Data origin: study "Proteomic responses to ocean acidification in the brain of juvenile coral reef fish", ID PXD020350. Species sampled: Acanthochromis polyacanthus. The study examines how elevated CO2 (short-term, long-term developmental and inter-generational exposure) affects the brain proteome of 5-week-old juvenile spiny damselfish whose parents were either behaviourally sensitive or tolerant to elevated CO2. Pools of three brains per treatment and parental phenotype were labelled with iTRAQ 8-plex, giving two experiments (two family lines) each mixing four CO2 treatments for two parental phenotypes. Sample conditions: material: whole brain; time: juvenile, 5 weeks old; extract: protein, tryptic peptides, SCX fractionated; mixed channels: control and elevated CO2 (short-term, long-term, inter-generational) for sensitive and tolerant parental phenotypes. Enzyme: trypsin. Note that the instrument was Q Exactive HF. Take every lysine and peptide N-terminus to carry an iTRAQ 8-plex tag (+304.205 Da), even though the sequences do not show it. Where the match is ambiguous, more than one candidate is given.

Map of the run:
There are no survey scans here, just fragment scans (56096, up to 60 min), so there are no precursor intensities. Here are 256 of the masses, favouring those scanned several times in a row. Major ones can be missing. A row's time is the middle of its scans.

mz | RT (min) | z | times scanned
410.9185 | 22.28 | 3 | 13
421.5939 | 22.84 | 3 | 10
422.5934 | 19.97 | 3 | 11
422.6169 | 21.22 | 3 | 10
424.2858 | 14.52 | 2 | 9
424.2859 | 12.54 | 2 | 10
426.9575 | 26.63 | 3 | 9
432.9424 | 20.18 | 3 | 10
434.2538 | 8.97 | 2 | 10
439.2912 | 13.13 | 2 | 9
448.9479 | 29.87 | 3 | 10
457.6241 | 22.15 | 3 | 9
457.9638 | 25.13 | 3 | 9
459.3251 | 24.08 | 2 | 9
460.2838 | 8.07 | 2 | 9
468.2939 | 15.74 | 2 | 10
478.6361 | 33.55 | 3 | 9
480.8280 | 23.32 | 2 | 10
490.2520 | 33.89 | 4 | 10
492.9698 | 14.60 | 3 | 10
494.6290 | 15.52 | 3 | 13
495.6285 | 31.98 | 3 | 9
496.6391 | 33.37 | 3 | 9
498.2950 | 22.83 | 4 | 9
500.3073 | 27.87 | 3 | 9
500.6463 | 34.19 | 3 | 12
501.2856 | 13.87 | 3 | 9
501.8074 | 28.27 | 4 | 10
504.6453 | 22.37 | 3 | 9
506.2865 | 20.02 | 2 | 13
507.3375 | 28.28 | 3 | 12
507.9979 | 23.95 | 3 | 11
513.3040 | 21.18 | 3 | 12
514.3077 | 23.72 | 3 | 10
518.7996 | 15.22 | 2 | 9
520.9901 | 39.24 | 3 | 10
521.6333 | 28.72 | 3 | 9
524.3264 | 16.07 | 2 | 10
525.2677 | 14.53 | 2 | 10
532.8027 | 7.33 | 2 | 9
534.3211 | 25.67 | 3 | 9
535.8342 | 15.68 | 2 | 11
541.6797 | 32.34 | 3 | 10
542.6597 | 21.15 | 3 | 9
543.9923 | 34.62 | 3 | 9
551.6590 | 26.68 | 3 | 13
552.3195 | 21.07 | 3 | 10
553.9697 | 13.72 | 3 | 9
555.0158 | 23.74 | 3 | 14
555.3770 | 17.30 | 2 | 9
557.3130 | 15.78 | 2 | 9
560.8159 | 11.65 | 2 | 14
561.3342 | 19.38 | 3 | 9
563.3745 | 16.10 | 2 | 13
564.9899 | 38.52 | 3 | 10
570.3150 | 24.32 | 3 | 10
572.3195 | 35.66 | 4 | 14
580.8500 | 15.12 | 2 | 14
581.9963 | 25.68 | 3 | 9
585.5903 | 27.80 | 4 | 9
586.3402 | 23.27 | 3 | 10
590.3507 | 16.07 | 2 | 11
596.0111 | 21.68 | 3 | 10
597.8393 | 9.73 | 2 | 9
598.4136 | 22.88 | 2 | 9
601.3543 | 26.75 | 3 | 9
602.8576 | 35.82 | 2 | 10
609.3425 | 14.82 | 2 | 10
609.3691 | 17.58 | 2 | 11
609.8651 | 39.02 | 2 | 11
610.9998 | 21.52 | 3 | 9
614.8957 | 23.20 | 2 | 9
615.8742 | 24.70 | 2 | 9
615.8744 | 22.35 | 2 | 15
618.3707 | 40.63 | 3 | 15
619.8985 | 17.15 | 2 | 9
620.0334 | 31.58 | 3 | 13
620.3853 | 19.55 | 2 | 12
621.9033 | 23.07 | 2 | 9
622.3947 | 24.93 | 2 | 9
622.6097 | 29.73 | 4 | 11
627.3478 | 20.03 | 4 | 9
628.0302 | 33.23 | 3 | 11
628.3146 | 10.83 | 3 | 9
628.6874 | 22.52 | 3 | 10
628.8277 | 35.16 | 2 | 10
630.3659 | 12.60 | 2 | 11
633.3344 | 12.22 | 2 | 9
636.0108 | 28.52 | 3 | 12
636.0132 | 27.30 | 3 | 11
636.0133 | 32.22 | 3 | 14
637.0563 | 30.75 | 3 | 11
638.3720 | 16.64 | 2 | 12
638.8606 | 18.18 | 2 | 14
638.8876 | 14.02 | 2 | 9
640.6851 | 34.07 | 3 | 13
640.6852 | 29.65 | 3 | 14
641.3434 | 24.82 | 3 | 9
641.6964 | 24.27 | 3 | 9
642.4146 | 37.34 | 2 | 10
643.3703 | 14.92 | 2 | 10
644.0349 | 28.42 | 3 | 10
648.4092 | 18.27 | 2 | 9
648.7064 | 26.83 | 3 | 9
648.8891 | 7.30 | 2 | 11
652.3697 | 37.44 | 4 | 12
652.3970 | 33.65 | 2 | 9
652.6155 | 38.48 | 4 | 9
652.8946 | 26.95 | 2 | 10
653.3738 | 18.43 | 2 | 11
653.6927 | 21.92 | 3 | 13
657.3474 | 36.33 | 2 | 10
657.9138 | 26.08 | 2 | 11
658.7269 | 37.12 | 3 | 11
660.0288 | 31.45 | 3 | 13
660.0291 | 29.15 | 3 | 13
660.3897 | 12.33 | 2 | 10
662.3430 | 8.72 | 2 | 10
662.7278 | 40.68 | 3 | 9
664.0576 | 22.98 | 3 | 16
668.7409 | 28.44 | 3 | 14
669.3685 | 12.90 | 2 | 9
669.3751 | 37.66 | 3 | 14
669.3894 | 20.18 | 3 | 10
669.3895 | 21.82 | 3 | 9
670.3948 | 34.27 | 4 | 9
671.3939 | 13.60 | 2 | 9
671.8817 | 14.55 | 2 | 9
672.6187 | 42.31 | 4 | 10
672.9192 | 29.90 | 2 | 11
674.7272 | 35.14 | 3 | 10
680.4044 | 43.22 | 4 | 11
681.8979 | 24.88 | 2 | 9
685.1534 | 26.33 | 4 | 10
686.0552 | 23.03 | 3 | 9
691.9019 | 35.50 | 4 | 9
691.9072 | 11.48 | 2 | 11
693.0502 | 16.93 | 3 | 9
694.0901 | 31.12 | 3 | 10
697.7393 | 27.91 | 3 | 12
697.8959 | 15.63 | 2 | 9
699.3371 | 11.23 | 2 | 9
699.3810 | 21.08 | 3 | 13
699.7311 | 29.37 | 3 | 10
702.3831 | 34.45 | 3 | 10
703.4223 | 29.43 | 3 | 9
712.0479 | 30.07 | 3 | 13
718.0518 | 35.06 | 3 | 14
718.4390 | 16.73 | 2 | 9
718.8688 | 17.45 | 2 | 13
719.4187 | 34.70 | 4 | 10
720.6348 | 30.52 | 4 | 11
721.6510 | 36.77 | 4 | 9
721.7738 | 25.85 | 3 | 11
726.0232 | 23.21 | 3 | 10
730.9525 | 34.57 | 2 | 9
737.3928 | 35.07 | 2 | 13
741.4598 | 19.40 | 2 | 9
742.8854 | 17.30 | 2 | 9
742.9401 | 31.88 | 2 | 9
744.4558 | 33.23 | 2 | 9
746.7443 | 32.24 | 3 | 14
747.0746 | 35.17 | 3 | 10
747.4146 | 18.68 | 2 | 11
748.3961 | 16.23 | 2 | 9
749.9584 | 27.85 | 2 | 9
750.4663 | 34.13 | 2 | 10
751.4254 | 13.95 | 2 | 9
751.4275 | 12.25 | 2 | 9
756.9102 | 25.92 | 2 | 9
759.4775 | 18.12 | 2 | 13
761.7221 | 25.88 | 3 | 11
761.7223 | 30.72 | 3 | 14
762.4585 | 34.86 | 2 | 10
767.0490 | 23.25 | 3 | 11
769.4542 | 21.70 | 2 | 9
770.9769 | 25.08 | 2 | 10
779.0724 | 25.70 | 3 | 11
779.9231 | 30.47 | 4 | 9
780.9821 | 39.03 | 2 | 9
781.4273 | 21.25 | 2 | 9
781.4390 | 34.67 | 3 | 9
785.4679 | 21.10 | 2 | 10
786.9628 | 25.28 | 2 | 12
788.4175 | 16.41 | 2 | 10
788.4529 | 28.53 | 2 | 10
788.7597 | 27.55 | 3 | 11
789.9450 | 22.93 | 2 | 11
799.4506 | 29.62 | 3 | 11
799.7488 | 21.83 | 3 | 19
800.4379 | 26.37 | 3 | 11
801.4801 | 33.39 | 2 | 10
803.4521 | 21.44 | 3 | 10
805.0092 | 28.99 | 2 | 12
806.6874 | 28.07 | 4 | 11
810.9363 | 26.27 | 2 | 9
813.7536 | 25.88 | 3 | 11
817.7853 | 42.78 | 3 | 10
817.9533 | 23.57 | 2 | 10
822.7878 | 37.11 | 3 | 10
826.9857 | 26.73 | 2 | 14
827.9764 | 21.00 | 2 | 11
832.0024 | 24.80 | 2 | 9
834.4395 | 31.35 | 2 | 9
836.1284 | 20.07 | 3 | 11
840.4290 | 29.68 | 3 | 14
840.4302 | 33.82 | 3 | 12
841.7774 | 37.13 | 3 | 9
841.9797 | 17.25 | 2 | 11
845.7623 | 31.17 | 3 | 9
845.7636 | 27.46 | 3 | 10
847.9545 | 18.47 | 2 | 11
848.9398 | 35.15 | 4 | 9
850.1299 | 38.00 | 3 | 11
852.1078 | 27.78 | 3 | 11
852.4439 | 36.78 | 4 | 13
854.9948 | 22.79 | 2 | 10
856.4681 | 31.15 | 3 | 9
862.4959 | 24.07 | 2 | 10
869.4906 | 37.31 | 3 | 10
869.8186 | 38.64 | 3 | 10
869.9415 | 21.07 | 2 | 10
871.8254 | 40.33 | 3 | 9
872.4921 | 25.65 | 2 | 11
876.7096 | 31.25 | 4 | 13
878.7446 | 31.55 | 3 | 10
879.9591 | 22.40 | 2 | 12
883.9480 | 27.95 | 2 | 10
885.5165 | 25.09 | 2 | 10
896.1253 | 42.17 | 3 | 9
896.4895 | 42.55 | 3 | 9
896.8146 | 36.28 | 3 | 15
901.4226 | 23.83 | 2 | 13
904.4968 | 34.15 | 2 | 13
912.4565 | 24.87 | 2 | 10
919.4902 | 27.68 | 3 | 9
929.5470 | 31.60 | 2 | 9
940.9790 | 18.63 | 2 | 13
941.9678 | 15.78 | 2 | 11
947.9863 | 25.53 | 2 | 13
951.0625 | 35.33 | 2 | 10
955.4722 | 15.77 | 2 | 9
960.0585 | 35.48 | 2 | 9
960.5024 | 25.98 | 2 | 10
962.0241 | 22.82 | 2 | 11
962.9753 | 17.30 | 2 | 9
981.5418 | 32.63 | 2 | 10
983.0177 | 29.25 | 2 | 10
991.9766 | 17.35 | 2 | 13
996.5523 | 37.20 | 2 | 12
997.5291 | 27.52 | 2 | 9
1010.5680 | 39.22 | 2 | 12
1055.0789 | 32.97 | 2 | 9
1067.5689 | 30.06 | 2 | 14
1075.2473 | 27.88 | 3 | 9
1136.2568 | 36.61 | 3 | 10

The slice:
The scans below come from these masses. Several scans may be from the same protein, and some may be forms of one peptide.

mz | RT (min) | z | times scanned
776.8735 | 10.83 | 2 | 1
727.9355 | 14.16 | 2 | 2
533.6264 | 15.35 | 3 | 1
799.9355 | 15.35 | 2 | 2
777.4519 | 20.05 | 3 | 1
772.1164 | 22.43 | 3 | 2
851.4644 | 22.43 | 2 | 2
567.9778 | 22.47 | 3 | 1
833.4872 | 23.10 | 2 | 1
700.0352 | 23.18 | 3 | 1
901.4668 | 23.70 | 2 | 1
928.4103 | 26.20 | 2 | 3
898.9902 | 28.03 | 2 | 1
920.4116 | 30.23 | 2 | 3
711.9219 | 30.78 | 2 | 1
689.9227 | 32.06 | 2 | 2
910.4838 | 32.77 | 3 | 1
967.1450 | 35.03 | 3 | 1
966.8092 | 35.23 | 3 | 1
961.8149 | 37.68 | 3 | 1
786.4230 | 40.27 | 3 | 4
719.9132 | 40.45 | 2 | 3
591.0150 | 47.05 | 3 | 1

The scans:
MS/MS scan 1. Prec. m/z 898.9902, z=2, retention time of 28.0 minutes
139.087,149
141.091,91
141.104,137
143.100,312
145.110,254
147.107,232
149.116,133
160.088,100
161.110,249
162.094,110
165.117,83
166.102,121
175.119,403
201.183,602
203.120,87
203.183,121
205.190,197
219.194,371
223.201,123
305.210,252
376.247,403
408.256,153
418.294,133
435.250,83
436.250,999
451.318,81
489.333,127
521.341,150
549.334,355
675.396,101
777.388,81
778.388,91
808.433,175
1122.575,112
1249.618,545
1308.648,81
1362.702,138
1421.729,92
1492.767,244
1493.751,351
Fragment matches: 175.119 (y1), 1122.575 (y9), 1308.648 (y11), 1421.729 (y12), 376.247 (b1), 489.333 (b2), 675.396 (b4), 777.388 (y6-H2O), 305.210 (tag ion)
Sequence: ALADVEVEYTVQR
ID confidence: fairly confident, 90%

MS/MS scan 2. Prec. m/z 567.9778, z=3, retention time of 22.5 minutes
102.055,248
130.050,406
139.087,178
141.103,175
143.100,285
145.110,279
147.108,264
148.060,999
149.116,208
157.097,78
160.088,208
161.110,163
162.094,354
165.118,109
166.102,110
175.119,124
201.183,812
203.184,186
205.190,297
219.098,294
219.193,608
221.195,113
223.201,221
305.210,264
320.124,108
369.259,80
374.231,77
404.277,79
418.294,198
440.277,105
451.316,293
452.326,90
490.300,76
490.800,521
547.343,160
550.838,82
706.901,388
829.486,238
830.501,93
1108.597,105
Fragment matches: 148.060 (y1), 219.098 (y2), 369.259 (b1^2+), 490.800 (b3^2+), 547.343 (b4^2+), 706.901 (b7^2+), 130.050 (y1-H2O), 320.124 (FGD internal), 102.055 (immonium E), 305.210 (tag ion)
Sequence: KQDIFGDAAE
ID confidence: confident, 99%

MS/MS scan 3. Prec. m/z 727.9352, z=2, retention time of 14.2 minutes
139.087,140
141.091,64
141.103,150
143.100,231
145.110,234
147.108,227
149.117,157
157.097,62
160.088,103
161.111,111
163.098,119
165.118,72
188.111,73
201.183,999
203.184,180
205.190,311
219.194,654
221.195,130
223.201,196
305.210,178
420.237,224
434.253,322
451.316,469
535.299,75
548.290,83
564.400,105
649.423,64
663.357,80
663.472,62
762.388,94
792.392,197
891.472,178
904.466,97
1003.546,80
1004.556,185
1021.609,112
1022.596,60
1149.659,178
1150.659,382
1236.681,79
Fragment matches: 451.316 (y1), 564.400 (y2), 663.472 (y3), 1021.609 (y6), 434.253 (b1), 535.299 (b2), 663.357 (b3), 792.392 (b4), 891.472 (b5), 1004.556 (b6), 305.210 (tag ion)
Sequence: ETQEVIK
ID confidence: confident, 99%

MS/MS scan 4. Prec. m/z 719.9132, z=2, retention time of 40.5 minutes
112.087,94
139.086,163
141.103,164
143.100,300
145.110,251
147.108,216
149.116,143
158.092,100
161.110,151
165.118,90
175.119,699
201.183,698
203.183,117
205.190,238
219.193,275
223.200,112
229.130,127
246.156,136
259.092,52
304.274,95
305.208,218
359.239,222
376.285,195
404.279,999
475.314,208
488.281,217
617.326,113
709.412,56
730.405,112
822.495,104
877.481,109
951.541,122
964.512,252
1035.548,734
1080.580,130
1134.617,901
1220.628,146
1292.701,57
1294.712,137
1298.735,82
Fragment matches: 175.119 (y1), 246.156 (y2), 359.239 (y3), 488.281 (y4), 617.326 (y5), 730.405 (y6), 877.481 (y7), 964.512 (y8), 1035.548 (y9), 404.279 (b1), 475.314 (b2), 709.412 (b4), 822.495 (b5), 951.541 (b6), 1080.580 (b7), 158.092 (y1-NH3), 229.130 (y2-NH3), 376.285 (a1), 259.092 (EE internal), 112.087 (immonium R-NH3), 305.208 (tag ion)
Sequence: VASFLEELAR
ID confidence: confident, 99%

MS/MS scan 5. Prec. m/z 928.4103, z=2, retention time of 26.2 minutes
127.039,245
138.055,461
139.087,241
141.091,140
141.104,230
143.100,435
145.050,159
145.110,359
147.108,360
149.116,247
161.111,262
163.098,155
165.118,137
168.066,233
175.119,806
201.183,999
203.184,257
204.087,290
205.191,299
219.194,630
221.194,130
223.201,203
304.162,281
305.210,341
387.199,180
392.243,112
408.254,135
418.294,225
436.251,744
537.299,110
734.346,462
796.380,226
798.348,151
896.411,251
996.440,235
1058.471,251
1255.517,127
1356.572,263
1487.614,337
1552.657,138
Fragment matches: 175.119 (y1), 304.162 (y2), 798.348 (y6), 436.251 (b1), 537.299 (b2), 796.380 (b5), 1058.471 (b7), 1552.657 (b11), 387.199 (y3-CH4SO), 734.346 (y6-CH4SO), 996.440 (y8-CH4SO), 1255.517 (y11-CH4SO), 1356.572 (y12-CH4SO), 408.254 (a1), 896.411 (parent-CH4SO^2+), 305.210 (tag ion)
Sequence: MTGSDFDFAEM[Oxidation]ER
ID confidence: confident, 99%

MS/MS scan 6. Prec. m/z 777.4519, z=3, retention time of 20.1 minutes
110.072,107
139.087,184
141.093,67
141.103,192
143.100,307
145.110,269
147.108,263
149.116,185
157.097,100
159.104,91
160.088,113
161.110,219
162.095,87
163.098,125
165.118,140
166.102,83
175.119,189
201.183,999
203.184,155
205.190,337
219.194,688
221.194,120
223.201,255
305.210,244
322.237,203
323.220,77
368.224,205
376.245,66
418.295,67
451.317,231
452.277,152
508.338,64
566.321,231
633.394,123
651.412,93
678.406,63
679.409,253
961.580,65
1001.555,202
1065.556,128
Fragment matches: 451.317 (y1), 508.338 (y2), 1065.556 (y7), 452.277 (b1), 566.321 (b2), 679.409 (b3), 633.394 (b6^2+), 678.406 (y4-CH4SO), 1001.555 (y7-CH4SO), 651.412 (a3), 305.210 (tag ion)
Sequence: FNLPGKPPESM[Oxidation]GK
ID confidence: fairly confident, 90%

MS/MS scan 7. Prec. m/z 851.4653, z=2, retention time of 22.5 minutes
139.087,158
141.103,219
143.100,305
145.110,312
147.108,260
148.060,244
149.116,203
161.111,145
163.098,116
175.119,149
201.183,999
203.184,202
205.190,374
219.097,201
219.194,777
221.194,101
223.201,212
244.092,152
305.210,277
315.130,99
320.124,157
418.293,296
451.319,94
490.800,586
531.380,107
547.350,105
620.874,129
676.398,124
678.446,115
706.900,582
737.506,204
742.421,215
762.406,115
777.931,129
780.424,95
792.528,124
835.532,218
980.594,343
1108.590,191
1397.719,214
Same neutral mass as scan 2, at another charge and at about the same time. The peaks in common include that scan's b7^2+, y1 and y2.
Fragment matches: 148.060 (y1), 219.097 (y2), 737.506 (b1), 980.594 (b3), 620.874 (b5^2+), 706.900 (b7^2+), 742.421 (b8^2+), 777.931 (b9^2+), 244.092 (GDA internal), 315.130 (GDAA internal), 320.124 (FGD internal), 305.210 (tag ion)
Sequence: KQDIFGDAAE
ID confidence: confident, 99%

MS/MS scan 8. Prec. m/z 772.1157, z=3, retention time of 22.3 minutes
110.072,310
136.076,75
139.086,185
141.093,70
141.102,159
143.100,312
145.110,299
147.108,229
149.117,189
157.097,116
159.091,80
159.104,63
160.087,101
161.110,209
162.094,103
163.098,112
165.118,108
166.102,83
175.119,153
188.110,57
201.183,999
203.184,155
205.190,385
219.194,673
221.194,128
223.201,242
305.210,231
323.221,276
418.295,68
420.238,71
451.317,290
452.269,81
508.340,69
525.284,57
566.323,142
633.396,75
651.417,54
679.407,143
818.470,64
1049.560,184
Relative to scan 6, the neutral mass is about 16.01 Da lighter. Shared peaks include scan 6's b2, b3, b6^2+, y1 and y2. Moved by the same mass: scan 6's y7 to 1049.560.
Fragment matches: 451.317 (y1), 508.340 (y2), 1049.560 (y7), 525.284 (y7^2+), 818.470 (y10^2+), 566.323 (b2), 679.407 (b3), 633.396 (b6^2+), 651.417 (a3), 305.210 (tag ion)
Sequence: FNLPGKPPESMGK
ID confidence: fairly confident, 90%

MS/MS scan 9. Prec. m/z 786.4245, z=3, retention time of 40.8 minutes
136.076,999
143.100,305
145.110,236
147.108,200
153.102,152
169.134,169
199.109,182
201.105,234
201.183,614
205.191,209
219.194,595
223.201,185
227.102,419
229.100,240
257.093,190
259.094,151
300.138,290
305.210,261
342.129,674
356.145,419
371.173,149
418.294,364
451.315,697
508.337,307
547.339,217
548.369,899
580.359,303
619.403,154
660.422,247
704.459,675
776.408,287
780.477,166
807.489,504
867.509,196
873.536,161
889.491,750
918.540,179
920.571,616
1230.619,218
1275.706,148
Fragment matches: 451.315 (y1), 580.359 (y2), 780.477 (y4), 867.509 (y5), 776.408 (b5), 889.491 (b6), 1230.619 (b9), 305.210 (tag ion)
Sequence: DELGGLPEDFLSSLEK
ID confidence: fairly confident, 90%
Another precursor seems to contribute: LELFLPEEYPMAAPK, charge 3, m/z 786.11; its peaks: 547.339 (b2), 548.369 (y2), 619.403 (y3), 660.422 (b3), 807.489 (b4), 918.540 (y6), 920.571 (b5), 1275.706 (b8)

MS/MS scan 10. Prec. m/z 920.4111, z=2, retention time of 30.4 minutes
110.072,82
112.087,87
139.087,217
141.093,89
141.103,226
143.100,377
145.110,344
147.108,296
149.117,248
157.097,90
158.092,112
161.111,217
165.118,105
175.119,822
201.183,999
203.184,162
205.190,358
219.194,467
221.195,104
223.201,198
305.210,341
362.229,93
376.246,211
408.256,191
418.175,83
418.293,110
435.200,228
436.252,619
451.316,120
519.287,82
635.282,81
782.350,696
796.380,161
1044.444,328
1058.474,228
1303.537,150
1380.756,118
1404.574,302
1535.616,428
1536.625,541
Against scan 5, this peptide measures about 16.00 Da lighter. Recurring here: that scan's b1, b5, b7 and y1. Shifted by that mass: that scan's y6 to 782.350.
Fragment matches: 175.119 (y1), 435.200 (y3), 635.282 (y5), 782.350 (y6), 1044.444 (y8), 1404.574 (y12), 436.252 (b1), 796.380 (b5), 1058.474 (b7), 158.092 (y1-NH3), 418.175 (y3-NH3), 519.287 (b2-H2O), 408.256 (a1), 112.087 (immonium R-NH3), 305.210 (tag ion)
Sequence: MTGSDFDFAEMER
ID confidence: confident, 99%

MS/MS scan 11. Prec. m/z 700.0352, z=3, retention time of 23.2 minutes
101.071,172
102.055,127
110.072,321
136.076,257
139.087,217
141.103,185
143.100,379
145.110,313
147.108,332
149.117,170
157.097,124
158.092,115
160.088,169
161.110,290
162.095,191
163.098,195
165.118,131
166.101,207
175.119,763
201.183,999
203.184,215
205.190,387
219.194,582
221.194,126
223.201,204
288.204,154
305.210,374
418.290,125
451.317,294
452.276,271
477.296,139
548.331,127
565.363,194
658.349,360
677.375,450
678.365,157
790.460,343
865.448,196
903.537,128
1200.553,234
Fragment matches: 175.119 (y1), 288.204 (y2), 452.276 (b1), 565.363 (b2), 158.092 (y1-NH3), 658.349 (y6-CH4SO), 1200.553 (y12-CH4SO), 102.055 (immonium E), 305.210 (tag ion)
Sequence: FILRPGGSEDASEM[Oxidation]LR
ID confidence: fairly confident, 90%

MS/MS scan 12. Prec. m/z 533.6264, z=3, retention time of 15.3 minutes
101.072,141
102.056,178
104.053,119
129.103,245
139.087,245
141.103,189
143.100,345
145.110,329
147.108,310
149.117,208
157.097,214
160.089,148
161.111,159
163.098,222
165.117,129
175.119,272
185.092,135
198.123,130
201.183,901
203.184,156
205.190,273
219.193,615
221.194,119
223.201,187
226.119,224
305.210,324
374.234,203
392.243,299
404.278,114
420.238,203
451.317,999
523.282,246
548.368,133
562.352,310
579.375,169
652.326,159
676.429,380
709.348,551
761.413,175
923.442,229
Fragment matches: 451.317 (y1), 579.375 (y2), 676.429 (y3), 392.243 (b1), 523.282 (b2), 652.326 (b3), 709.348 (b4), 923.442 (b6), 562.352 (y2-NH3), 101.072 (immonium Q), 102.056 (immonium E), 104.053 (immonium M), 305.210 (tag ion)
Sequence: SMEGVDPQK
ID confidence: confident, 99%

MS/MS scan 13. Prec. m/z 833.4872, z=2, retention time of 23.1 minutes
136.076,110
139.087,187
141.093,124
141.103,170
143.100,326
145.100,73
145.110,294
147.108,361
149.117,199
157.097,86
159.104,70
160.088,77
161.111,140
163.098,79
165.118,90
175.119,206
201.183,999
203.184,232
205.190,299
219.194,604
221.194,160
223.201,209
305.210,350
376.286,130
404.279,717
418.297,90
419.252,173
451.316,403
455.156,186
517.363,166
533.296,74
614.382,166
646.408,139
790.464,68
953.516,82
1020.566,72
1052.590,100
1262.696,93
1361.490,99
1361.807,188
Fragment matches: 451.316 (y1), 614.382 (y2), 1020.566 (y6), 1262.696 (y8), 404.279 (b1), 517.363 (b2), 646.408 (b3), 790.464 (b5), 953.516 (b6), 1052.590 (b7), 376.286 (a1), 136.076 (immonium Y), 305.210 (tag ion)
Sequence: VIEGSYVYK
ID confidence: confident, 99%

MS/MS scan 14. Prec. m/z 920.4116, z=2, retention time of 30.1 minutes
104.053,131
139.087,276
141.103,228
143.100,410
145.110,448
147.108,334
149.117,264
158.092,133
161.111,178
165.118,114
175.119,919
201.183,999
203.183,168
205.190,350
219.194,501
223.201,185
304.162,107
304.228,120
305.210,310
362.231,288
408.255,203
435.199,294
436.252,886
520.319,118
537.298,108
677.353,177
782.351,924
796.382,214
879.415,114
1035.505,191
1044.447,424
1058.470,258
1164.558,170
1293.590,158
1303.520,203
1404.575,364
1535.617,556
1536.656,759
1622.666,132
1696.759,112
The same precursor as scan 10 and at about the same time. Shared peaks include scan 10's b1, b5, b7, y1, y3, y6, y8 and y12.
Fragment matches: 175.119 (y1), 304.162 (y2), 435.199 (y3), 782.351 (y6), 1044.447 (y8), 1303.520 (y11), 1404.575 (y12), 436.252 (b1), 537.298 (b2), 796.382 (b5), 1058.470 (b7), 1536.656 (b11), 158.092 (y1-NH3), 408.255 (a1), 104.053 (immonium M), 305.210 (tag ion)
Sequence: MTGSDFDFAEMER
ID confidence: confident, 99%
Another precursor seems to contribute: GWEEGVAMMSVGQR, charge 2, m/z 920.95; its peaks: 677.353 (b3), 879.415 (y8), 1035.505 (y10), 1164.558 (b8), 1293.590 (y12)

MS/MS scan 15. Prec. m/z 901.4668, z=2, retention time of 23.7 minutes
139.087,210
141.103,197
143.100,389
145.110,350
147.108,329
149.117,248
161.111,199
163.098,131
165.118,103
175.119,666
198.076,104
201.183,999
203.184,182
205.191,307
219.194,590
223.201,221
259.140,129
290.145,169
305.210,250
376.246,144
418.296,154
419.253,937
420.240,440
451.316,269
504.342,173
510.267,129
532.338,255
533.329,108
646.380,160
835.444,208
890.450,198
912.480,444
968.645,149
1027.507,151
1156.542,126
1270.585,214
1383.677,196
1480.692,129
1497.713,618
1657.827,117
Fragment matches: 175.119 (y1), 510.267 (y4), 912.480 (y8), 1027.507 (y9), 1156.542 (y10), 1270.585 (y11), 1383.677 (y12), 419.253 (b1), 532.338 (b2), 646.380 (b3), 890.450 (b5), 259.140 (y2-NH3), 504.342 (a2), 305.210 (tag ion)
Sequence: NLNEDTTSLSFTR
ID confidence: confident, 99%

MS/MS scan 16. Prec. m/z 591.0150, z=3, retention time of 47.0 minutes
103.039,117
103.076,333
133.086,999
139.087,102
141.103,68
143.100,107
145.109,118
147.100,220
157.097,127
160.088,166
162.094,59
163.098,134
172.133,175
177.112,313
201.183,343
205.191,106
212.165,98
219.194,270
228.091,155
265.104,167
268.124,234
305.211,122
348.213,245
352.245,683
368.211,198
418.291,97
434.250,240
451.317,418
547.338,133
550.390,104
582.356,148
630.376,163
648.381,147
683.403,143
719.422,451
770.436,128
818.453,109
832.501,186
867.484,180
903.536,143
Fragment matches: none
Sequence: unidentified

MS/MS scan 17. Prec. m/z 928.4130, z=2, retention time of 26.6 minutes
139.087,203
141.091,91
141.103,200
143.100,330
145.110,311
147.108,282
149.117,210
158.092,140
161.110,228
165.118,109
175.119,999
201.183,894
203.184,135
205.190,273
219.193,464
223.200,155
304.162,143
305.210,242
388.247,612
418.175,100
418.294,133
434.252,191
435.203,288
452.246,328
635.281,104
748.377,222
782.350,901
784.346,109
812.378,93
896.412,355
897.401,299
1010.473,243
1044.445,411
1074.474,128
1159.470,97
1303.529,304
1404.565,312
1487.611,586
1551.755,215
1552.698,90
Relative to scan 14, the neutral mass is about 16.00 Da heavier. Shared peaks include that scan's y1, y2, y3, y6, y8, y11 and y12. Moved by the same mass: scan 14's b1 to 452.246, b5 to 812.378, b7 to 1074.474.
Fragment matches: 175.119 (y1), 304.162 (y2), 435.203 (y3), 635.281 (y5), 782.350 (y6), 1044.445 (y8), 1159.470 (y9), 1303.529 (y11), 1404.565 (y12), 452.246 (b1), 812.378 (b5), 1074.474 (b7), 158.092 (y1-NH3), 418.175 (y3-NH3), 748.377 (b5-CH4SO), 1010.473 (b7-CH4SO), 896.412 (parent-CH4SO^2+), 305.210 (tag ion)
Sequence: M[Oxidation]TGSDFDFAEMER
ID confidence: confident, 99%

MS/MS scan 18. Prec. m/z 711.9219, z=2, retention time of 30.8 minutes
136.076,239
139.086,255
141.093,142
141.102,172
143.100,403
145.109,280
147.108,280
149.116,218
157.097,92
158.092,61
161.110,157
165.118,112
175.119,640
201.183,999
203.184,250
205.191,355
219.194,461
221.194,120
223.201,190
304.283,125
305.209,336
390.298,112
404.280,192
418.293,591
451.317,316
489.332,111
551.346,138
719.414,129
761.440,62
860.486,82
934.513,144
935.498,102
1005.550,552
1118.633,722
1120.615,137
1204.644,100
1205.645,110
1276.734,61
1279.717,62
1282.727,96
Fragment matches: 175.119 (y1), 719.414 (y6), 934.513 (y8), 1005.550 (y9), 418.293 (b1), 489.332 (b2), 761.440 (b5), 158.092 (y1-NH3), 1118.633 (b8-NH3), 390.298 (a1), 305.209 (tag ion)
Sequence: LANTGLFNLR
ID confidence: confident, 99%

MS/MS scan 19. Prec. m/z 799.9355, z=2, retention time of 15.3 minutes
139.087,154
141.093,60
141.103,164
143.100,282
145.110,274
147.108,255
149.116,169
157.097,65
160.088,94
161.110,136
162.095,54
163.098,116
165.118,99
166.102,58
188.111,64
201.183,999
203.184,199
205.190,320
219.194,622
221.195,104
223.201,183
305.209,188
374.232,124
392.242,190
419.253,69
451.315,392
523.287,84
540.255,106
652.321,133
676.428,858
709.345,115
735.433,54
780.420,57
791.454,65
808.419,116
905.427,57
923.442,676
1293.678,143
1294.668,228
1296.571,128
The same neutral mass as scan 12, in a different charge state and at about the same time. The peaks in common include that scan's b1, b2, b3, b4, b6, y1 and y3.
Fragment matches: 451.315 (y1), 676.428 (y3), 791.454 (y4), 392.242 (b1), 523.287 (b2), 652.321 (b3), 709.345 (b4), 808.419 (b5), 923.442 (b6), 905.427 (b6-H2O), 780.420 (a5), 305.209 (tag ion)
Sequence: SMEGVDPQK
ID confidence: confident, 99%

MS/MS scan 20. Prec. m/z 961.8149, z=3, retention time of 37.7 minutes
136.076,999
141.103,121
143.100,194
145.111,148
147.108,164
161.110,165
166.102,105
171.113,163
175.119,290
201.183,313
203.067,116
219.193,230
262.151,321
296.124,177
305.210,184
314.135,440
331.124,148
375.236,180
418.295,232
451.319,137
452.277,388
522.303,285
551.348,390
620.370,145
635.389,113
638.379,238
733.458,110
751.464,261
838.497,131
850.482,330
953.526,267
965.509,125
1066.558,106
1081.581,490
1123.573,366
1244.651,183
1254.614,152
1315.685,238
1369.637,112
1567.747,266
Fragment matches: 175.119 (y1), 262.151 (y2), 375.236 (y3), 522.303 (y4), 635.389 (y5), 850.482 (y7), 965.509 (y8), 1066.558 (y9), 1123.573 (y10), 1254.614 (y11), 1369.637 (y12), 1567.747 (y14), 452.277 (b1), 551.348 (b2), 638.379 (b3), 751.464 (b4), 838.497 (b5), 953.526 (b6), 1081.581 (b7), 1244.651 (b8), 1315.685 (b9), 620.370 (b3-H2O), 733.458 (b4-H2O), 203.067 (SD internal), 296.124 (PTD-H2O internal), 314.135 (PTD internal), 331.124 (SDQ internal), 136.076 (immonium Y)
Sequence: FVSISDQYAPTDMGTDSQIFISR selected as M+1
ID confidence: confident, 99%

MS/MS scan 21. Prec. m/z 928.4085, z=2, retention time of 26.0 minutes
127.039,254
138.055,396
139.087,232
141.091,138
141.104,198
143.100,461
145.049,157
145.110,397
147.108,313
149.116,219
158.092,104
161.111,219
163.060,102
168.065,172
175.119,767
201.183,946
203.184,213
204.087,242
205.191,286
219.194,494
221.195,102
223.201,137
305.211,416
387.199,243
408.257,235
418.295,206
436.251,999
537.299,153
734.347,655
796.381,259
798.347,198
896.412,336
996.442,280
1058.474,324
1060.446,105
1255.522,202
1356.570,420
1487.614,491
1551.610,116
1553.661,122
Same precursor as scan 5 and at about the same time. Shared peaks include that scan's b1, b2, b5, b7, y1 and y6.
Fragment matches: 175.119 (y1), 798.347 (y6), 1060.446 (y8), 436.251 (b1), 537.299 (b2), 796.381 (b5), 1058.474 (b7), 158.092 (y1-NH3), 387.199 (y3-CH4SO), 734.347 (y6-CH4SO), 996.442 (y8-CH4SO), 1255.522 (y11-CH4SO), 1356.570 (y12-CH4SO), 408.257 (a1), 896.412 (parent-CH4SO^2+), 305.211 (tag ion)
Sequence: MTGSDFDFAEM[Oxidation]ER
ID confidence: fairly confident, 90%

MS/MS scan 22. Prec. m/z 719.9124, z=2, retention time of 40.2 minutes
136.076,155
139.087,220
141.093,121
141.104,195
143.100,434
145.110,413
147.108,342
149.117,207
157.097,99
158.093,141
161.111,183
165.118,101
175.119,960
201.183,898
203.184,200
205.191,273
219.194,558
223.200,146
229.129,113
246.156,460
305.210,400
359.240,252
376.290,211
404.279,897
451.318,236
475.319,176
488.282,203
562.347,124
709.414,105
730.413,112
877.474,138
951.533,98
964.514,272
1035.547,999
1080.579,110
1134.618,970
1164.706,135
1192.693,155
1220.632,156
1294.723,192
The same precursor as scan 4 and at about the same time. The peaks in common include that scan's y1, y2, y3, y4, y6, y7, y8 and y9.
Fragment matches: 175.119 (y1), 246.156 (y2), 359.240 (y3), 488.282 (y4), 730.413 (y6), 877.474 (y7), 964.514 (y8), 1035.547 (y9), 404.279 (b1), 475.319 (b2), 562.347 (b3), 709.414 (b4), 951.533 (b6), 1080.579 (b7), 158.093 (y1-NH3), 229.129 (y2-NH3), 376.290 (a1), 305.210 (tag ion)
Sequence: VASFLEELAR
ID confidence: confident, 99%

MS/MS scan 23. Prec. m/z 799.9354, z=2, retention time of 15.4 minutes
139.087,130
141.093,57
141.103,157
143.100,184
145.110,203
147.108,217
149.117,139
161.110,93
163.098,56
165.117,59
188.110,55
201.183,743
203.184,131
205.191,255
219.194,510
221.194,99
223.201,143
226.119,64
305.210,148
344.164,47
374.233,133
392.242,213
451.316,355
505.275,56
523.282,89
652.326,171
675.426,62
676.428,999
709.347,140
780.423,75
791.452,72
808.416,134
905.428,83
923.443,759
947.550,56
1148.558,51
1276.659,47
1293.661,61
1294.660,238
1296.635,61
Same precursor as scan 19 and at about the same time. Shared peaks include scan 19's b2, b3, b4, b5, b6, y1, y3 and y4.
Fragment matches: 451.316 (y1), 676.428 (y3), 791.452 (y4), 947.550 (y6), 392.242 (b1), 523.282 (b2), 652.326 (b3), 709.347 (b4), 808.416 (b5), 923.443 (b6), 1148.558 (b8), 505.275 (b2-H2O), 905.428 (b6-H2O), 780.423 (a5), 226.119 (PQ internal), 305.210 (tag ion)
Sequence: SMEGVDPQK
ID confidence: confident, 99%

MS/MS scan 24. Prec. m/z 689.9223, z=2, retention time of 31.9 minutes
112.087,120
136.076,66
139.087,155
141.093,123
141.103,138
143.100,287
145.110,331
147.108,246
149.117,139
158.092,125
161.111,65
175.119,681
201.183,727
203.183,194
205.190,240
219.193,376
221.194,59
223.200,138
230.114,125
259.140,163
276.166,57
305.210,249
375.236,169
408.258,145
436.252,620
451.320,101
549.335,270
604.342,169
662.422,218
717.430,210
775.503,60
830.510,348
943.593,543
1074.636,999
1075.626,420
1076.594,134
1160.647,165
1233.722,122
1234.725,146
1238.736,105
Fragment matches: 175.119 (y1), 276.166 (y2), 375.236 (y3), 604.342 (y5), 717.430 (y6), 830.510 (y7), 943.593 (y8), 436.252 (b1), 549.335 (b2), 662.422 (b3), 775.503 (b4), 158.092 (y1-NH3), 259.140 (y2-NH3), 408.258 (a1), 112.087 (immonium R-NH3), 305.210 (tag ion)
Sequence: MLLITQVTR
ID confidence: confident, 99%

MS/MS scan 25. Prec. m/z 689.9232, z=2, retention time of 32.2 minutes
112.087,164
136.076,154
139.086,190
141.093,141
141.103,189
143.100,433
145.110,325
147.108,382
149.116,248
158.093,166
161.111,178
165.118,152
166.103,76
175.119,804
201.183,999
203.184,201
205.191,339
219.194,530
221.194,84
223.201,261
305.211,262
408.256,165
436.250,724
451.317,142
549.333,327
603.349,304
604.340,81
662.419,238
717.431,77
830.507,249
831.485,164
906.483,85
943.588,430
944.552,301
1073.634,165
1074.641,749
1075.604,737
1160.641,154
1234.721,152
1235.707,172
The same precursor as scan 24 and at about the same time. Recurring here: scan 24's b1, b2, b3, y1, y5, y6, y7 and y8.
Fragment matches: 175.119 (y1), 604.340 (y5), 717.431 (y6), 830.507 (y7), 943.588 (y8), 436.250 (b1), 549.333 (b2), 662.419 (b3), 158.093 (y1-NH3), 408.256 (a1), 112.087 (immonium R-NH3), 305.211 (tag ion)
Sequence: MLLITQVTR
ID confidence: confident, 99%

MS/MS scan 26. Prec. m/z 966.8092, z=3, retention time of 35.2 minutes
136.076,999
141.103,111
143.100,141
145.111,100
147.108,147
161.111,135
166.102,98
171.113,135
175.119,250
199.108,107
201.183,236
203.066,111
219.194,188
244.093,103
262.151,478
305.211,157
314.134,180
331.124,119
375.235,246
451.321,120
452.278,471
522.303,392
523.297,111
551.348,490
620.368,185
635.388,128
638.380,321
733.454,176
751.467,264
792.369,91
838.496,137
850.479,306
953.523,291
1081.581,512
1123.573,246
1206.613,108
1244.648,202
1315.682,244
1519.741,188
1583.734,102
Fragment matches: 175.119 (y1), 262.151 (y2), 375.235 (y3), 522.303 (y4), 635.388 (y5), 850.479 (y7), 1123.573 (y10), 1583.734 (y14), 792.369 (y14^2+), 452.278 (b1), 551.348 (b2), 638.380 (b3), 751.467 (b4), 838.496 (b5), 953.523 (b6), 1081.581 (b7), 1244.648 (b8), 1315.682 (b9), 1206.613 (y11-CH4SO), 1519.741 (y14-CH4SO), 620.368 (b3-H2O), 733.454 (b4-H2O), 171.113 (PT-CO internal), 199.108 (PT internal), 203.066 (SD internal), 244.093 (DQ internal), 314.134 (PTD internal), 331.124 (SDQ internal), 136.076 (immonium Y), 305.211 (tag ion)
Sequence: FVSISDQYAPTDM[Oxidation]GTDSQIFISR
ID confidence: confident, 99%

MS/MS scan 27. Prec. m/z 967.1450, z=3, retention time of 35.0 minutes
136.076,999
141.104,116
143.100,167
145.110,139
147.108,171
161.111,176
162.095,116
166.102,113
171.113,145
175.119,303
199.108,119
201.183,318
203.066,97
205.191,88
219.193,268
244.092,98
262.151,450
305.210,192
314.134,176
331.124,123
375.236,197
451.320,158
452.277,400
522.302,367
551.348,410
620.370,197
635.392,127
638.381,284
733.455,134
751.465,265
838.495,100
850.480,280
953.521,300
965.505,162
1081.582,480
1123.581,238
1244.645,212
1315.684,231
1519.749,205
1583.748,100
Fragment matches: 175.119 (y1), 262.151 (y2), 375.236 (y3), 522.302 (y4), 635.392 (y5), 850.480 (y7), 965.505 (y8), 1123.581 (y10), 1583.748 (y14), 452.277 (b1), 551.348 (b2), 638.381 (b3), 751.465 (b4), 838.495 (b5), 953.521 (b6), 1081.582 (b7), 1244.645 (b8), 1315.684 (b9), 620.370 (b3-H2O), 733.455 (b4-H2O), 171.113 (PT-CO internal), 199.108 (PT internal), 203.066 (SD internal), 244.092 (DQ internal), 314.134 (PTD internal), 331.124 (SDQ internal), 136.076 (immonium Y), 305.210 (tag ion)
Sequence: FVSISDQYAPTDM[Oxidation]GTDSQIFISR selected as M+1
ID confidence: confident, 99%

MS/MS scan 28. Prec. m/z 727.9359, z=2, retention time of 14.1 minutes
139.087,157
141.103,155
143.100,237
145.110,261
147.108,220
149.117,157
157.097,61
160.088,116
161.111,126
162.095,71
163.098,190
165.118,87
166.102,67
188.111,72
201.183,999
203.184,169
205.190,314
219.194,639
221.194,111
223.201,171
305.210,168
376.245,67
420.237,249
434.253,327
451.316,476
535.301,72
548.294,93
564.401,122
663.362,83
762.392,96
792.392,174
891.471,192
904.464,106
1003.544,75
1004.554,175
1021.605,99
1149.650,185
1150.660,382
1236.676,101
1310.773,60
Same precursor as scan 3 and at about the same time. The peaks in common include scan 3's b1, b2, b3, b5, b6, y1 and y2.
Fragment matches: 451.316 (y1), 564.401 (y2), 434.253 (b1), 535.301 (b2), 663.362 (b3), 891.471 (b5), 1004.554 (b6), 305.210 (tag ion)
Sequence: ETQEVIK
ID confidence: confident, 99%

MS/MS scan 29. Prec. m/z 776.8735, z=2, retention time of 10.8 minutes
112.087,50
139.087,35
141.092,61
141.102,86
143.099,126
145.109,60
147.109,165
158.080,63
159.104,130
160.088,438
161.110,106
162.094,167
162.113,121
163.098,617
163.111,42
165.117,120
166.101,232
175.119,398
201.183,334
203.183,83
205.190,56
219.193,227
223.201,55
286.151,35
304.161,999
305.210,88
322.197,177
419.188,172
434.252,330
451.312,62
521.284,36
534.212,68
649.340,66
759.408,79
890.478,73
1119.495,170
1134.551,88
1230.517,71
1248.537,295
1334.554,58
Fragment matches: 175.119 (y1), 304.161 (y2), 419.188 (y3), 534.212 (y4), 1119.495 (y9), 434.252 (b1), 521.284 (b2), 649.340 (b3), 890.478 (b5), 1134.551 (b7), 286.151 (y2-H2O), 112.087 (immonium R-NH3), 305.210 (tag ion)
Sequence: ESQQIEDDER
ID confidence: confident, 99%

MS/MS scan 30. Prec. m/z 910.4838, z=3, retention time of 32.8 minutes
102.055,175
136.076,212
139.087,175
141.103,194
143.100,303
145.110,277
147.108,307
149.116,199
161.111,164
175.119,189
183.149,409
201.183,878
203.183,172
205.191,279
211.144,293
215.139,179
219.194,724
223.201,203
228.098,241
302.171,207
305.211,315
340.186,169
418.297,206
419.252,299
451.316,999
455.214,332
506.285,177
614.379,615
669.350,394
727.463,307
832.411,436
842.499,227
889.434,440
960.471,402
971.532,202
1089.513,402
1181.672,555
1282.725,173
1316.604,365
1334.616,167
Fragment matches: 451.316 (y1), 614.379 (y2), 727.463 (y3), 971.532 (y5), 1181.672 (y7), 1282.725 (y8), 419.252 (b1), 506.285 (b2), 669.350 (b3), 832.411 (b4), 889.434 (b5), 960.471 (b6), 1089.513 (b7), 1334.616 (b10), 1316.604 (b10-H2O), 183.149 (PL-CO internal), 211.144 (PL internal), 215.139 (IT internal), 302.171 (SIT internal), 340.186 (PLE internal), 455.214 (PLED internal), 102.055 (immonium E), 136.076 (immonium Y), 305.211 (tag ion)
Sequence: NSYYGAESASITPLEDLYK
ID confidence: fairly confident, 90%

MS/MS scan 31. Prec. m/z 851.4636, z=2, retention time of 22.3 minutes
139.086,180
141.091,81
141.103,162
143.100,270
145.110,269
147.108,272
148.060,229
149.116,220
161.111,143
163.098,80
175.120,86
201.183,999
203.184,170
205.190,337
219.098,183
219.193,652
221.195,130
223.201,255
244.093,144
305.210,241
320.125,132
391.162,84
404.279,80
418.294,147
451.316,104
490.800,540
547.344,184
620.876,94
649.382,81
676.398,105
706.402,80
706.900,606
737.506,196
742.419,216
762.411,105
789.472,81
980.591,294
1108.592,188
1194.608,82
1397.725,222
The same neutral mass as scan 2, at another charge and at about the same time. Recurring here: that scan's b7^2+, y1 and y2.
Fragment matches: 148.060 (y1), 219.098 (y2), 737.506 (b1), 980.591 (b3), 620.876 (b5^2+), 649.382 (b6^2+), 706.900 (b7^2+), 742.419 (b8^2+), 244.093 (GDA internal), 320.125 (FGD internal), 391.162 (FGDA internal), 305.210 (tag ion)
Sequence: KQDIFGDAAE
ID confidence: confident, 99%

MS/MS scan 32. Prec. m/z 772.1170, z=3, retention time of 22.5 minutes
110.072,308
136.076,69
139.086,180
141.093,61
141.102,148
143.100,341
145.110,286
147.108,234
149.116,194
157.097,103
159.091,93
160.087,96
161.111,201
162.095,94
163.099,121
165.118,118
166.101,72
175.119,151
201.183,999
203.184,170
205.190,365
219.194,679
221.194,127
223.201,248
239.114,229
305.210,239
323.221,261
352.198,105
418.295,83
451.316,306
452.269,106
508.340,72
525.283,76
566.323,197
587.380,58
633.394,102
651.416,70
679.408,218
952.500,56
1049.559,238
Same precursor as scan 8 and at about the same time. Recurring here: scan 8's b2, b3, b6^2+, y1, y2, y7 and y7^2+.
Fragment matches: 451.316 (y1), 508.340 (y2), 952.500 (y6), 1049.559 (y7), 525.283 (y7^2+), 566.323 (b2), 679.408 (b3), 633.394 (b6^2+), 651.416 (a3), 305.210 (tag ion)
Sequence: FNLPGKPPESMGK
ID confidence: confident, 99%

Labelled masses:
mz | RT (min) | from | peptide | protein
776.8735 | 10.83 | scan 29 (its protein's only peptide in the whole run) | ESQQIEDDER | Vacuolar protein sorting-associated protein 11 homolog (A0A3Q1EHY2) (rests on one peptide)
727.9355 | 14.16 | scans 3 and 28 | ETQEVIK | Thimet oligopeptidase (A0A3Q1GJK7)
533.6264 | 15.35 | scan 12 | SMEGVDPQK | Rab GDP dissociation inhibitor (A0A3Q1EIW8)
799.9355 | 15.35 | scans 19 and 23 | SMEGVDPQK | Rab GDP dissociation inhibitor (A0A3Q1EIW8)
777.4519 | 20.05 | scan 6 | FNLPGKPPESM[Oxidation]GK | Rab GDP dissociation inhibitor (A0A3Q1EIW8)
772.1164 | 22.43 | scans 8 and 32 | FNLPGKPPESMGK | Rab GDP dissociation inhibitor (A0A3Q1EIW8)
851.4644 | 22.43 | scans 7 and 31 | KQDIFGDAAE | Rab GDP dissociation inhibitor (A0A3Q1EIW8)
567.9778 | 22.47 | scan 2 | KQDIFGDAAE | Rab GDP dissociation inhibitor (A0A3Q1EIW8)
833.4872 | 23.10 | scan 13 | VIEGSYVYK | Rab GDP dissociation inhibitor (A0A3Q1EIW8)
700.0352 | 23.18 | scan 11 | FILRPGGSEDASEM[Oxidation]LR | Thimet oligopeptidase (A0A3Q1GJK7)
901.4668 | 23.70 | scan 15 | NLNEDTTSLSFTR | Thimet oligopeptidase (A0A3Q1GJK7)
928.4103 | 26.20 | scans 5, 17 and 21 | M[Oxidation]TGSDFDFAEMER | Rab GDP dissociation inhibitor (A0A3Q1EIW8)
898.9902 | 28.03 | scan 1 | ALADVEVEYTVQR | Thimet oligopeptidase (A0A3Q1GJK7)
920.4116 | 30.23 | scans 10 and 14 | MTGSDFDFAEMER | Rab GDP dissociation inhibitor (A0A3Q1EIW8)
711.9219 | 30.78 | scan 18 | LANTGLFNLR | Thimet oligopeptidase (A0A3Q1GJK7)
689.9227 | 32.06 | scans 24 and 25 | MLLITQVTR | Rab GDP dissociation inhibitor (A0A3Q1EIW8)
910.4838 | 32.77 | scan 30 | NSYYGAESASITPLEDLYK | Rab GDP dissociation inhibitor (A0A3Q1EIW8)
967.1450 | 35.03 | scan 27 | FVSISDQYAPTDM[Oxidation]GTDSQIFISR selected as M+1 | Rab GDP dissociation inhibitor (A0A3Q1EIW8)
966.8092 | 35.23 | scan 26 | FVSISDQYAPTDM[Oxidation]GTDSQIFISR | Rab GDP dissociation inhibitor (A0A3Q1EIW8)
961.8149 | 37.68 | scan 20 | FVSISDQYAPTDMGTDSQIFISR selected as M+1 | Rab GDP dissociation inhibitor (A0A3Q1EIW8)
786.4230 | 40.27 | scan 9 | DELGGLPEDFLSSLEK | Thimet oligopeptidase (A0A3Q1GJK7)
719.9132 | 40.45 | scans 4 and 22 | VASFLEELAR | Thimet oligopeptidase (A0A3Q1GJK7)
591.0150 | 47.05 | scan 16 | unlabelled | -

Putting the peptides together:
- Scans 1, 3, 4, 9, 11, 15, 18, 22 and 28: 7 peptides of Thimet oligopeptidase (A0A3Q1GJK7). These scans cover residues 64-76, 156-162, 178-206, 287-296, 540-549 and 640-655 of its 685 residues.
- Scans 2, 5, 6, 7, 8, 10, 12, 13, 14, 17, 19, 20, 21, 23, 24, 25, 26, 27, 30, 31 and 32: 8 peptides of Rab GDP dissociation inhibitor (A0A3Q1EIW8). These scans cover residues 36-54, 56-68, 90-98, 104-112, 157-165, 380-402, 424-436 and 438-447 of its 447 residues.